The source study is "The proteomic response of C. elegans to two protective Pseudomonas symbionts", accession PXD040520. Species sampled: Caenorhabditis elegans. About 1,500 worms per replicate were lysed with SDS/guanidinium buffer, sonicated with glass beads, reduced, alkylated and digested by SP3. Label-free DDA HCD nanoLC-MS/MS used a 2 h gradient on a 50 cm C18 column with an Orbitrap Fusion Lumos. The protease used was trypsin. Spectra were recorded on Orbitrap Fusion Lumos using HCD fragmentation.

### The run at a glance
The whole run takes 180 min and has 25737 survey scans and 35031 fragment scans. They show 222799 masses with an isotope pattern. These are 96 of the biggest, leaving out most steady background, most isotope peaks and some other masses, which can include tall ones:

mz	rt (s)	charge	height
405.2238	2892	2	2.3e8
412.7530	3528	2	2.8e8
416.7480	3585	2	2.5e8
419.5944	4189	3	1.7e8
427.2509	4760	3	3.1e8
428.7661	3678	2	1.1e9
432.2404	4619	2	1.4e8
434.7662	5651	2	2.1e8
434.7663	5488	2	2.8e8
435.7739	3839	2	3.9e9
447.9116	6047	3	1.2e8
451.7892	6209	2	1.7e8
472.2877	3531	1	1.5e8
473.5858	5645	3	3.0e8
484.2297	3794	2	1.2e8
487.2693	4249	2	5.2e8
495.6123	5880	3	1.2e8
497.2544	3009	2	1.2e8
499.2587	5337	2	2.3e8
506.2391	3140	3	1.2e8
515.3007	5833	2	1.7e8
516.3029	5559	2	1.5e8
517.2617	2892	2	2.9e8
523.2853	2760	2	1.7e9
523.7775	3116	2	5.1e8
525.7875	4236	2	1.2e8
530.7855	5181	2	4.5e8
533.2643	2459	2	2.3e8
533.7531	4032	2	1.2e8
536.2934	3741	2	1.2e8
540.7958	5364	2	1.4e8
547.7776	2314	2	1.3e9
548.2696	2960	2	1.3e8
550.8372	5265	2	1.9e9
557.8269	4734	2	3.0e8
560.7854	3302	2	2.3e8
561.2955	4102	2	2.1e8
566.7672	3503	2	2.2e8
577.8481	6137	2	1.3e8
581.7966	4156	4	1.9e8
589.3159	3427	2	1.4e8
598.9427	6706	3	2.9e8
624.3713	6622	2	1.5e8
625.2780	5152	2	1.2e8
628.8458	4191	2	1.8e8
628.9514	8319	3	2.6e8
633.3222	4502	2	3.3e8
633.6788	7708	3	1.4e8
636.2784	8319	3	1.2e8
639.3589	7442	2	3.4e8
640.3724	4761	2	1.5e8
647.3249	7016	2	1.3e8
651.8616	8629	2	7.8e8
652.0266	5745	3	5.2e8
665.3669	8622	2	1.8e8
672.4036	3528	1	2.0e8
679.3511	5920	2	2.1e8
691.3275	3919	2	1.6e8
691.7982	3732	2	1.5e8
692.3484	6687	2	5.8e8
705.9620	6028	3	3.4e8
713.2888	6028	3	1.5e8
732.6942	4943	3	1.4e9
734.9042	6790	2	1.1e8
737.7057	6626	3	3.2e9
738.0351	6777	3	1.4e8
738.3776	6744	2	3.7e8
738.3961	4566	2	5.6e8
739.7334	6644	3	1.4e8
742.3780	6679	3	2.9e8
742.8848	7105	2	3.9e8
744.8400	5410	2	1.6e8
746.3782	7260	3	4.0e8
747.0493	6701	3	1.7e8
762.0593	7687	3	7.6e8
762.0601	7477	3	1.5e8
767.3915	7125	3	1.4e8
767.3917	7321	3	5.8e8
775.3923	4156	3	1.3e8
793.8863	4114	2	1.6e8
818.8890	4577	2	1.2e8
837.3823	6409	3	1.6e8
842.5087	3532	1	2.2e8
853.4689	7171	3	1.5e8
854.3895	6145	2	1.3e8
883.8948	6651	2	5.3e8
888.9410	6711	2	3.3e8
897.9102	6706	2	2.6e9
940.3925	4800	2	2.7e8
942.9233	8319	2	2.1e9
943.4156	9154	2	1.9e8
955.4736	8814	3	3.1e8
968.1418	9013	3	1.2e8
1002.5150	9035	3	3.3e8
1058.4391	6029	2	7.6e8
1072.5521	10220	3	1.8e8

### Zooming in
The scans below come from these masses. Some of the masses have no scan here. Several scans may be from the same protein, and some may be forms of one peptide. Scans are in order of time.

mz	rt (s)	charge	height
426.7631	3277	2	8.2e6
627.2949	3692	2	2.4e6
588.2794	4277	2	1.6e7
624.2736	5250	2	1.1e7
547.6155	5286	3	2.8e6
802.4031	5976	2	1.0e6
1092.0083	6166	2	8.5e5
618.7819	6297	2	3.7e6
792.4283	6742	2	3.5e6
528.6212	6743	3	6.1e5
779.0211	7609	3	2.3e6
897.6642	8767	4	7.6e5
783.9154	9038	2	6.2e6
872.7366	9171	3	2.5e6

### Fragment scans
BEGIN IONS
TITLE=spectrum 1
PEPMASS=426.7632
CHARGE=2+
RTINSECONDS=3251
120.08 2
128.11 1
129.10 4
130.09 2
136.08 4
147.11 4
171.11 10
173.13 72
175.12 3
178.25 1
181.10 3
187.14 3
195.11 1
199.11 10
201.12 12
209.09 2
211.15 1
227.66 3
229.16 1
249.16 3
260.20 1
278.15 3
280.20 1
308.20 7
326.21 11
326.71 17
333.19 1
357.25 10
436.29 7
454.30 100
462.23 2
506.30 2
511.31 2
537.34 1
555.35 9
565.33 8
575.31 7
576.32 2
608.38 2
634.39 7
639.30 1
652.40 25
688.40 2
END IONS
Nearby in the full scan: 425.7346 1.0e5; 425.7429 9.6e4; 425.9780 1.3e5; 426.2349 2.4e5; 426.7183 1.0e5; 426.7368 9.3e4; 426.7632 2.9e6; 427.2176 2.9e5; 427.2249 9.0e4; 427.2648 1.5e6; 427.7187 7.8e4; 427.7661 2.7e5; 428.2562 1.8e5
First choice: TVPTPPLK
Est. probability: 0.99
Source protein: ET module (gfi-1, Q94246)
Peak annotations:
129.10 → y1-H2O
130.09 → y1-NH3
147.11 → y1
171.11 → int PT-CO
173.13 → a2
181.10 → int PT-H2O
195.11 → int PP
199.11 → int PT
201.12 → b2
211.15 → int PL
227.66 → y4^2
260.20 → y2
308.20 → int PPL
326.71 → y6^2
357.25 → y3
436.29 → y4-H2O
454.30 → y4
506.30 → int PTPPL
537.34 → y5-H2O
555.35 → y5
634.39 → y6-H2O
652.40 → y6

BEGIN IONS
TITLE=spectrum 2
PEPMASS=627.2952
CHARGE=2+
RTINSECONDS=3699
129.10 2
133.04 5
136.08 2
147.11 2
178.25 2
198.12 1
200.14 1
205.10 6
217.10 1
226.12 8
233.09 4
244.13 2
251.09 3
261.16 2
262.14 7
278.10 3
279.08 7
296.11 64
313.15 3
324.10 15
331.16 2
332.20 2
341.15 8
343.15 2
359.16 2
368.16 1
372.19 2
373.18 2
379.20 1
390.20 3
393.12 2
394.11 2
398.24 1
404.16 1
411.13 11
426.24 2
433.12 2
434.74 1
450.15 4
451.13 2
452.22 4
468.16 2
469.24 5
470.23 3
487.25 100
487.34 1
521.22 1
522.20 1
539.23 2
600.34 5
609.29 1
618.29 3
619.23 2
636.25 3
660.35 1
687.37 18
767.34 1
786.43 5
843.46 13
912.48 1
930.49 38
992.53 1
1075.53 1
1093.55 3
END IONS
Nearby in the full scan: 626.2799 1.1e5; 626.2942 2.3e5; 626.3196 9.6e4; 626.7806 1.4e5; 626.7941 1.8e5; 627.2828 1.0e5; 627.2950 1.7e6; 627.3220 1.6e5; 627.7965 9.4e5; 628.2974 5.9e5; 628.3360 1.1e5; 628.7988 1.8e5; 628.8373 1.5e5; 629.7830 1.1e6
First choice: C(+57.02)YSGVSIPQDK
Est. probability: 0.99
Source protein: ET module (gfi-1, Q94246)
Peak annotations:
129.10 → y1-H2O
133.04 → a1
136.08 → immonium Y
147.11 → y1
198.12 → int PQ-CO
226.12 → int PQ
244.13 → y2-H2O
262.14 → y2
296.11 → a2
324.10 → b2
331.16 → int SGVS
341.15 → int PQD
372.19 → y3-H2O
373.18 → y3-NH3
390.20 → y3
393.12 → b3-H2O
411.13 → b3
426.24 → int SIPQ
450.15 → b4-H2O
468.16 → b4
469.24 → y4-H2O
487.25 → y4
600.34 → y5
618.29 → precursor-H2O^2
636.25 → b6-H2O
687.37 → y6
767.34 → b7
786.43 → y7
843.46 → y8
912.48 → y9-H2O
930.49 → y9
1093.55 → y10

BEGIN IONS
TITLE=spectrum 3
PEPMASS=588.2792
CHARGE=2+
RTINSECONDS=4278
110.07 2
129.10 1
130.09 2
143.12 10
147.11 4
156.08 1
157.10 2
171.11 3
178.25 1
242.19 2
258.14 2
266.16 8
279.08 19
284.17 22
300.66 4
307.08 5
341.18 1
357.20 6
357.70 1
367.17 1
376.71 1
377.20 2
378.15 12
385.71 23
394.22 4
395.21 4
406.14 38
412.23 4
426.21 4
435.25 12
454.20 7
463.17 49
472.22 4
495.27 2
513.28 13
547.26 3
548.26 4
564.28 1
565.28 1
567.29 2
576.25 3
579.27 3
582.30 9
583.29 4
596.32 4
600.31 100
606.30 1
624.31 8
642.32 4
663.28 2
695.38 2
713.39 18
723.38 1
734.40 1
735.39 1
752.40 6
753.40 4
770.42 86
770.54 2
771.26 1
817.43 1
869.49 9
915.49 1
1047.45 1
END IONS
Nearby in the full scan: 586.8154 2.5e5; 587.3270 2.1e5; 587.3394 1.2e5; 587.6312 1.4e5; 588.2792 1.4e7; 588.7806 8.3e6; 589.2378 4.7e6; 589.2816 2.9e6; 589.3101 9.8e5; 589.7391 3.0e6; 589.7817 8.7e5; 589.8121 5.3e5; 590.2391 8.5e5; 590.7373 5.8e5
First choice: C(+39.99)YVGISTQHK
Est. probability: 0.75
Source protein: ET module (gfi-1, Q94246), if the peptide is right
Peak annotations:
110.07 → immonium H
129.10 → y1-H2O
130.09 → y1-NH3
143.12 → int GI-CO
147.11 → y1
157.10 → int VG
171.11 → int GI
258.14 → int GIS
266.16 → y2-H2O
279.08 → a2
284.17 → y2
300.66 → y5^2
307.08 → b2
357.20 → y6^2
367.17 → int TQH
376.71 → y7-H2O^2
377.20 → y7-NH3^2
378.15 → a3
385.71 → y7^2
394.22 → y3-H2O
395.21 → y3-NH3
406.14 → b3
412.23 → y3
435.25 → y8^2
454.20 → int STQH
463.17 → b4
495.27 → y4-H2O
513.28 → y4
548.26 → a5
576.25 → b5
579.27 → precursor-H2O^2
582.30 → y5-H2O
600.31 → y5
663.28 → b6
695.38 → y6-H2O
713.39 → y6
752.40 → y7-H2O
753.40 → y7-NH3
770.42 → y7
869.49 → y8

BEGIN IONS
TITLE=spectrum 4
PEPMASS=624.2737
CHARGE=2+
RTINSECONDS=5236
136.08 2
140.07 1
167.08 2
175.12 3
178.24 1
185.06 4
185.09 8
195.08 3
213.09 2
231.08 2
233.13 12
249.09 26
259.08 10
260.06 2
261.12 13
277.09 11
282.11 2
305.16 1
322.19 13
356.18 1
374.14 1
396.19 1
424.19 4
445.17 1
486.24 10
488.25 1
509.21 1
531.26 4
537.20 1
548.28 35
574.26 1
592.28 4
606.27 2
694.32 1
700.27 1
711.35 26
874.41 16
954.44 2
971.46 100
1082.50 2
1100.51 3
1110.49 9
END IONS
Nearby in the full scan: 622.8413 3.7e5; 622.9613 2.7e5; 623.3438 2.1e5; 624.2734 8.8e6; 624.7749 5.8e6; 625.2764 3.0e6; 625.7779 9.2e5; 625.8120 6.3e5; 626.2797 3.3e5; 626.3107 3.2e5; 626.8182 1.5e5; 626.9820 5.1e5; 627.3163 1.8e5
First choice: M(+15.99)EPYYPEFR
Est. probability: 0.99
Source protein: ET module (gfi-1, Q94246)
Peak annotations:
136.08 → immonium Y
175.12 → y1
213.09 → b2-CH4SO
233.13 → int PY-CO
249.09 → a2
259.08 → b2-H2O
261.12 → int PY
277.09 → b2
305.16 → y2-NH3
322.19 → y2
356.18 → y5^2
374.14 → b3
424.19 → int PYY
486.24 → y7^2
509.21 → a4
531.26 → y4-NH3
537.20 → b4
548.28 → y4
592.28 → precursor-CH4SO^2
694.32 → y5-NH3
700.27 → b5
711.35 → y5
874.41 → y6
954.44 → y7-NH3
971.46 → y7
1082.50 → y8-H2O
1100.51 → y8

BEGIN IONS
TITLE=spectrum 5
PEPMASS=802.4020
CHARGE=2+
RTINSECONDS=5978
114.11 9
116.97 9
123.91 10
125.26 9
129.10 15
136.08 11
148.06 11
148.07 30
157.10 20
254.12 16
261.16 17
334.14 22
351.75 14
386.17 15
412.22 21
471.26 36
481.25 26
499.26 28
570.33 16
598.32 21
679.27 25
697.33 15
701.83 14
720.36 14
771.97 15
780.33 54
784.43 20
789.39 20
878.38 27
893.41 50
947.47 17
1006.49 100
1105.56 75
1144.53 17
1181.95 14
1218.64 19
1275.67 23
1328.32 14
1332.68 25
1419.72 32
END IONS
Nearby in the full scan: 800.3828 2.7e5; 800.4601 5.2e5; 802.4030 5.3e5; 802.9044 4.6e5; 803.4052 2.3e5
First choice: SPSGGLVLLTC(+57.02)EENK
Est. probability: 0.99
Source protein: ET module (gfi-1, Q94246)
Peak annotations:
129.10 → y1-H2O
157.10 → a2
254.12 → b3-H2O
261.16 → y2
386.17 → b5
412.22 → int PSGGL
471.26 → a6
481.25 → b6-H2O
499.26 → b6
570.33 → a7
598.32 → b7
679.27 → y5
780.33 → y6
893.41 → y7
1006.49 → y8
1105.56 → y9
1218.64 → y10
1275.67 → y11
1332.68 → y12
1419.72 → y13

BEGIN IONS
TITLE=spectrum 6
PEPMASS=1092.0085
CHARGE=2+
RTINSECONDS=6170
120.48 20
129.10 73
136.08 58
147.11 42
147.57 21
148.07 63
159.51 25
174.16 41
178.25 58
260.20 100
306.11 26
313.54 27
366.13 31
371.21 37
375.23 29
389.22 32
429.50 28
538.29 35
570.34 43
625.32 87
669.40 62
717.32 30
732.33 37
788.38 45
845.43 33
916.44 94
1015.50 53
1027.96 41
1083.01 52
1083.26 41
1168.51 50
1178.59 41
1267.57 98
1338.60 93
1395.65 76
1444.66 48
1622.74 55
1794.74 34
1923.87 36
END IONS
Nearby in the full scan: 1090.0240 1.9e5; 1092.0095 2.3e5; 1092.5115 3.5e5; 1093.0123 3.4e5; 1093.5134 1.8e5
First choice: KPYGDGNLC(+57.02)YVGAYSYDLK
Est. probability: 0.99
Source protein: ET module (gfi-1, Q94246)
Peak annotations:
129.10 → y1-H2O
136.08 → immonium Y
147.11 → y1
260.20 → y2
366.13 → int SYD
371.21 → b3-H2O
375.23 → y3
389.22 → b3
538.29 → y4
625.32 → y5
732.33 → b7
788.38 → y6
845.43 → b8
916.44 → y8
1015.50 → y9
1027.96 → y18^2
1083.01 → precursor-H2O^2
1168.51 → b10
1178.59 → y10
1267.57 → b11
1338.60 → y11
1395.65 → b13
1622.74 → y14

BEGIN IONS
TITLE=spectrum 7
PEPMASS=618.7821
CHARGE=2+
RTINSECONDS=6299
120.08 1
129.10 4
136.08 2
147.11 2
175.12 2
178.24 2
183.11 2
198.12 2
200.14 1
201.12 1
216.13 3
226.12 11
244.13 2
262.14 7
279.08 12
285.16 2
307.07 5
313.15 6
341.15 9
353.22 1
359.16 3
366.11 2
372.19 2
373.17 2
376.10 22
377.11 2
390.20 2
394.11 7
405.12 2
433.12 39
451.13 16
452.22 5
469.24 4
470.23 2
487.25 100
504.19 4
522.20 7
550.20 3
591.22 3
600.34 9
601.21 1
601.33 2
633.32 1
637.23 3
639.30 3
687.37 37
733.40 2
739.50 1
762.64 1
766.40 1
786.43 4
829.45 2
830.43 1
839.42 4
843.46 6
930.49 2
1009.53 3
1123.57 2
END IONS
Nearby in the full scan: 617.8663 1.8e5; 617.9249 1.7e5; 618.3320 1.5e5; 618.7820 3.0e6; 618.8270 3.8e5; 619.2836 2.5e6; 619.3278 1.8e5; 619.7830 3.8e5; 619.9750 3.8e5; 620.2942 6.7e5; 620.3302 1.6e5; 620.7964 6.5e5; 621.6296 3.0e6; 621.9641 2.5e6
Compared with scan 2, this peptide measures about 17.03 Da lighter. Recurring here: scan 2's y2, y3, y4, y5, y6, y7, y8 and y9. Shifted by that mass: scan 2's b2 to 307.07, b3 to 394.11, b4 to 451.13.
First choice: C(+39.99)YSGVSIPQDK
Est. probability: 0.75
Source protein: ET module (gfi-1, Q94246), if the peptide is right
Peak annotations:
129.10 → y1-H2O
136.08 → immonium Y
147.11 → y1
183.11 → int SI-H2O
198.12 → int PQ-CO
201.12 → int SI
226.12 → int PQ
244.13 → y2-H2O
262.14 → y2
279.08 → a2
307.07 → b2
341.15 → int PQD
366.11 → a3
372.19 → y3-H2O
373.17 → y3-NH3
376.10 → b3-H2O
390.20 → y3
394.11 → b3
433.12 → b4-H2O
451.13 → b4
469.24 → y4-H2O
487.25 → y4
522.20 → a5
550.20 → b5
600.34 → y5
637.23 → b6
687.37 → y6
786.43 → y7
843.46 → y8
930.49 → y9

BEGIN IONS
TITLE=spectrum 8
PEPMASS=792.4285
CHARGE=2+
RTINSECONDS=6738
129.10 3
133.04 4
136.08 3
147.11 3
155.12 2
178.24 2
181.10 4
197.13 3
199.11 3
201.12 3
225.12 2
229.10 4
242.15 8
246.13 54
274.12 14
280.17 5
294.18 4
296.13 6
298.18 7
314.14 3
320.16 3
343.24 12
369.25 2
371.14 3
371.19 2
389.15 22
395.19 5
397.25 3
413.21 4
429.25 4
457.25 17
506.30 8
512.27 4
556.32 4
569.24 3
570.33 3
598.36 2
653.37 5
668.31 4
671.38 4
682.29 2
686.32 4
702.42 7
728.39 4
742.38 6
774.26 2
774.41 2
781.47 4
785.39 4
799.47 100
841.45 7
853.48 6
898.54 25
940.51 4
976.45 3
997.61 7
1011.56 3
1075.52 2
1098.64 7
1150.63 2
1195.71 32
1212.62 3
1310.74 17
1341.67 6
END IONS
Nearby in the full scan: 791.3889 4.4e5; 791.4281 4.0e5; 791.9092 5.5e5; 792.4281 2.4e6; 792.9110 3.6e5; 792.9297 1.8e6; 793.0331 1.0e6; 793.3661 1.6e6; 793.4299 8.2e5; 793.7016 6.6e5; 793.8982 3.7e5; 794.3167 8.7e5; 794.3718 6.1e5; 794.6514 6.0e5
First choice: C(+57.02)IDPTVVPPVYPVK
Est. probability: 0.99
Source protein: ET module (gfi-1, Q94246)
Peak annotations:
129.10 → y1-H2O
133.04 → a1
136.08 → immonium Y
147.11 → y1
181.10 → int PT-H2O
197.13 → int VP
199.11 → int PT
201.12 → int TV
246.13 → a2
274.12 → b2
280.17 → int PTV-H2O
294.18 → int VPP
296.13 → int DPT-H2O
298.18 → int PTV
314.14 → int DPT
343.24 → y3
371.14 → b3-H2O
389.15 → b3
397.25 → int PTVV
413.21 → int DPTV
457.25 → int PPVY
506.30 → y4
556.32 → int PVYPV
569.24 → b5-H2O
598.36 → y11^2
653.37 → int PPVYPV
668.31 → b6-H2O
686.32 → b6
702.42 → y6
785.39 → b7
799.47 → y7
898.54 → y8
997.61 → y9
1195.71 → y11
1310.74 → y12

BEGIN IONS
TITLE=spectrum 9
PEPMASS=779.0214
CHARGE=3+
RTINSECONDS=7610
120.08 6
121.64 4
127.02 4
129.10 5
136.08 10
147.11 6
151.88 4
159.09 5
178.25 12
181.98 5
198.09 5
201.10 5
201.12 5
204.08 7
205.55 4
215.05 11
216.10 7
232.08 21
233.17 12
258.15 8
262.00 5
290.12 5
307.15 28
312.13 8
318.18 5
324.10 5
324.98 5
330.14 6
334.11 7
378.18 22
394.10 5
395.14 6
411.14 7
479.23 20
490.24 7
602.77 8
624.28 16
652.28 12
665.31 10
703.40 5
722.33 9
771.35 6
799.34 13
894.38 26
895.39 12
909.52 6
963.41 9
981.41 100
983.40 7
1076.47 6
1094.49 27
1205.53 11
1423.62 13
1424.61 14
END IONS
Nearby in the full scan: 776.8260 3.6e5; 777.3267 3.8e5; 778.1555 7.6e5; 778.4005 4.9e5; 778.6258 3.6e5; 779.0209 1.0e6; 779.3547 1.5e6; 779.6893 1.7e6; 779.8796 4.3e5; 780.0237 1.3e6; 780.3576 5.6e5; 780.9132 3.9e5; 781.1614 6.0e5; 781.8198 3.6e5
First choice: AC(+57.02)YSGIFIGGSQISDGGWTAC(+57.02)K
Est. probability: 0.99
Source protein: ET module (gfi-1, Q94246)
Peak annotations:
120.08 → immonium F
129.10 → y1-H2O
136.08 → immonium Y
147.11 → y1
159.09 → immonium W
198.09 → int SQ-H2O
201.12 → int IS
204.08 → a2
216.10 → int SQ
232.08 → b2
258.15 → int SGI
290.12 → y2-NH3
307.15 → y2
318.18 → int GIF
324.10 → int C(+57.02)Y
330.14 → int GGSQ
378.18 → y3
395.14 → b3
411.14 → int C(+57.02)YS
479.23 → y4
602.77 → y11-H2O^2
624.28 → a6
652.28 → b6
665.31 → y5
722.33 → y6
771.35 → a7
799.34 → b7
894.38 → y8
963.41 → y9-H2O
981.41 → y9
1076.47 → y10-H2O
1094.49 → y10
1205.53 → y11-NH3
1423.62 → y14

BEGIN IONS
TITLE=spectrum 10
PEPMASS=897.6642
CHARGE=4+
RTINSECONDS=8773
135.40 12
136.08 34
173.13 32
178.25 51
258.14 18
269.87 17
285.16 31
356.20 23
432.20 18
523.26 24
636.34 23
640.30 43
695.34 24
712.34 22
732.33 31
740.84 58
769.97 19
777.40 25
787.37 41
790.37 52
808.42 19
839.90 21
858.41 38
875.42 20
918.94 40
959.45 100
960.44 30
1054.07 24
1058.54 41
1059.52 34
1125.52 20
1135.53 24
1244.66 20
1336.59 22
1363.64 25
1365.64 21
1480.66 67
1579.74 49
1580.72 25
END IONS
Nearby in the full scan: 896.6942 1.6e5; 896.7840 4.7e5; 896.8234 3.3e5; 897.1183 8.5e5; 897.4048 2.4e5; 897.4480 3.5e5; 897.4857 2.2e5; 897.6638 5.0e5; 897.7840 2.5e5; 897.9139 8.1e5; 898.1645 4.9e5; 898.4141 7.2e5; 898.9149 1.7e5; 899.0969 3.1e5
First choice: GNIAGAEVLC(+57.02)DGYC(+57.02)ATVSAVVGSDYVTAFHC(+57.02)APR
Est. probability: 0.90
Source protein: ET module (gfi-1, Q94246)
Peak annotations:
136.08 → immonium Y
258.14 → int VSA
285.16 → b3
356.20 → b4
640.30 → y5
695.34 → b8-NH3
732.33 → y13-NH3^2
740.84 → y13^2
787.37 → y6
790.37 → y14^2
808.42 → b9-NH3
839.90 → y15^2
858.41 → y7
875.42 → y16^2
918.94 → y17^2
959.45 → y8
1058.54 → y9
1125.52 → y21-H2O^2
1336.59 → y11
1480.66 → y13
1579.74 → y14

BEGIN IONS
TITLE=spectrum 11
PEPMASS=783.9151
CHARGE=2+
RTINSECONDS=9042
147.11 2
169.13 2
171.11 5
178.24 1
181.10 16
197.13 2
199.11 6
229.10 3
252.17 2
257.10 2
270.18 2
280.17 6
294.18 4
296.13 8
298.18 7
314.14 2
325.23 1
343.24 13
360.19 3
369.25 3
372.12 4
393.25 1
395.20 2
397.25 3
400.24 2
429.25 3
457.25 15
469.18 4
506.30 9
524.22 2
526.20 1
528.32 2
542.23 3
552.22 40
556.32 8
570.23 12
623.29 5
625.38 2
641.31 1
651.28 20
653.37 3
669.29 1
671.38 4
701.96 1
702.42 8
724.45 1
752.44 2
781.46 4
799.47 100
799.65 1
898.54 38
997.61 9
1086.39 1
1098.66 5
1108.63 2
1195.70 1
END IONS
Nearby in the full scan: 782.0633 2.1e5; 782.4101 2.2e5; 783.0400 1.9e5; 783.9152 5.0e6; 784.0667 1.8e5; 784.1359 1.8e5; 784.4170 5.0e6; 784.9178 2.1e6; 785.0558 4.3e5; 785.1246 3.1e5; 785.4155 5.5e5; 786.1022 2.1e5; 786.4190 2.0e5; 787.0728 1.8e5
Against scan 8, the neutral mass is about 17.03 Da lighter. Shared peaks include scan 8's y1, y3, y4, y6, y7, y8 and y9. Shifted by that mass: that scan's b2 to 257.10, b3 to 372.12, b6 to 669.29.
First choice: C(+39.99)IDPTVVPPVYPVK
Est. probability: 0.75
Source protein: ET module (gfi-1, Q94246), if the peptide is right
Peak annotations:
147.11 → y1
169.13 → int VP-CO
171.11 → int PT-CO
181.10 → int PT-H2O
197.13 → int VP
199.11 → int PT
229.10 → a2
257.10 → b2
280.17 → int PTV-H2O
294.18 → int VPP
296.13 → int DPT-H2O
298.18 → int PTV
314.14 → int DPT
325.23 → y3-H2O
343.24 → y3
360.19 → int PVY
372.12 → b3
393.25 → int VVPP
397.25 → int PTVV
400.24 → y7^2
457.25 → int PPVY
469.18 → b4
506.30 → y4
542.23 → a5
552.22 → b5-H2O
556.32 → int PVYPV
570.23 → b5
651.28 → b6-H2O
653.37 → int PPVYPV
669.29 → b6
702.42 → y6
799.47 → y7
898.54 → y8
997.61 → y9
1098.66 → y10

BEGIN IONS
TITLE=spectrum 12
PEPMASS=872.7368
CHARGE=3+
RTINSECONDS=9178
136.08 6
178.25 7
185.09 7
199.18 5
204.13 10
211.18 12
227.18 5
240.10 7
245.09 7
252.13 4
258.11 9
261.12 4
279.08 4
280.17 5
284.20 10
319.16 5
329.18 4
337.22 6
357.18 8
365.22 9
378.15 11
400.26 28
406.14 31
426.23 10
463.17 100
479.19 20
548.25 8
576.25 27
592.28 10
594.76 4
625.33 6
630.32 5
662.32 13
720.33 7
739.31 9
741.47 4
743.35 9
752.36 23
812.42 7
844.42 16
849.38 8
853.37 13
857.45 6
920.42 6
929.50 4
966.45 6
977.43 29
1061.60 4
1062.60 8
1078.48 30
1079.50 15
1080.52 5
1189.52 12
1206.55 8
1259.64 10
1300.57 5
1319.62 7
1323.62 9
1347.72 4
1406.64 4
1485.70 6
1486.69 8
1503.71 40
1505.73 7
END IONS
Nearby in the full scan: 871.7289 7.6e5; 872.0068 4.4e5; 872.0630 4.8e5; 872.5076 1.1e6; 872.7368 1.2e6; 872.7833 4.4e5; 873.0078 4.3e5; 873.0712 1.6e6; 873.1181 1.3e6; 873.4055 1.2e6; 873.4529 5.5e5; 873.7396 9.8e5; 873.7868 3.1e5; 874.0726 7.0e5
First choice: C(+39.99)YVGLYSTSVPSLQTGAEQLC(+57.02)DGK
Est. probability: 0.70
Source protein: ET module (gfi-1, Q94246), if the peptide is right
Peak annotations:
136.08 → immonium Y
185.09 → int PS
204.13 → y2
240.10 → y4^2
258.11 → int EQ
279.08 → a2
319.16 → y3
329.18 → int SLQ
378.15 → a3
406.14 → b3
426.23 → int PSLQ
463.17 → b4
479.19 → y4
548.25 → a5
576.25 → b5
592.28 → y5
594.76 → y11-H2O^2
720.33 → y6
739.31 → b6
743.35 → y14-H2O^2
752.36 → y14^2
849.38 → y7
920.42 → y8
977.43 → y9
1078.48 → y10
1189.52 → y11-NH3
1206.55 → y11
1319.62 → y12
1406.64 → y13
1485.70 → y14-H2O
1486.69 → y14-NH3
1503.71 → y14

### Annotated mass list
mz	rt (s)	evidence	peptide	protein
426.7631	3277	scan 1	TVPTPPLK	gfi-1
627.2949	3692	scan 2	C(+57.02)YSGVSIPQDK	gfi-1
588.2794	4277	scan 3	C(+39.99)YVGISTQHK (uncertain)	gfi-1, if the peptide is right
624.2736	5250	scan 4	M(+15.99)EPYYPEFR	gfi-1
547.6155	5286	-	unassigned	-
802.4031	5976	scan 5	SPSGGLVLLTC(+57.02)EENK	gfi-1
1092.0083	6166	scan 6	KPYGDGNLC(+57.02)YVGAYSYDLK	gfi-1
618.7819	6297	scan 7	C(+39.99)YSGVSIPQDK (uncertain)	gfi-1, if the peptide is right
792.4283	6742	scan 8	C(+57.02)IDPTVVPPVYPVK	gfi-1
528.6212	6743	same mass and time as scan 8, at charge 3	C(+57.02)IDPTVVPPVYPVK	gfi-1
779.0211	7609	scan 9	AC(+57.02)YSGIFIGGSQISDGGWTAC(+57.02)K	gfi-1
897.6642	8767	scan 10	GNIAGAEVLC(+57.02)DGYC(+57.02)ATVSAVVGSDYVTAFHC(+57.02)APR	gfi-1
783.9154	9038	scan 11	C(+39.99)IDPTVVPPVYPVK (uncertain)	gfi-1, if the peptide is right
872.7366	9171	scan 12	C(+39.99)YVGLYSTSVPSLQTGAEQLC(+57.02)DGK (uncertain)	gfi-1, if the peptide is right

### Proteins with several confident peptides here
- Scans 1, 2, 4, 5, 6, 8, 9 and 10: 8 peptides of ET module (gfi-1, Q94246). These scans cover residues 56-70, 312-325, 520-530, 723-756, 810-831, 897-915, 1095-1102 and 1162-1170 of its 2153 residues. Scans 3, 7, 11 and 12 may belong here too.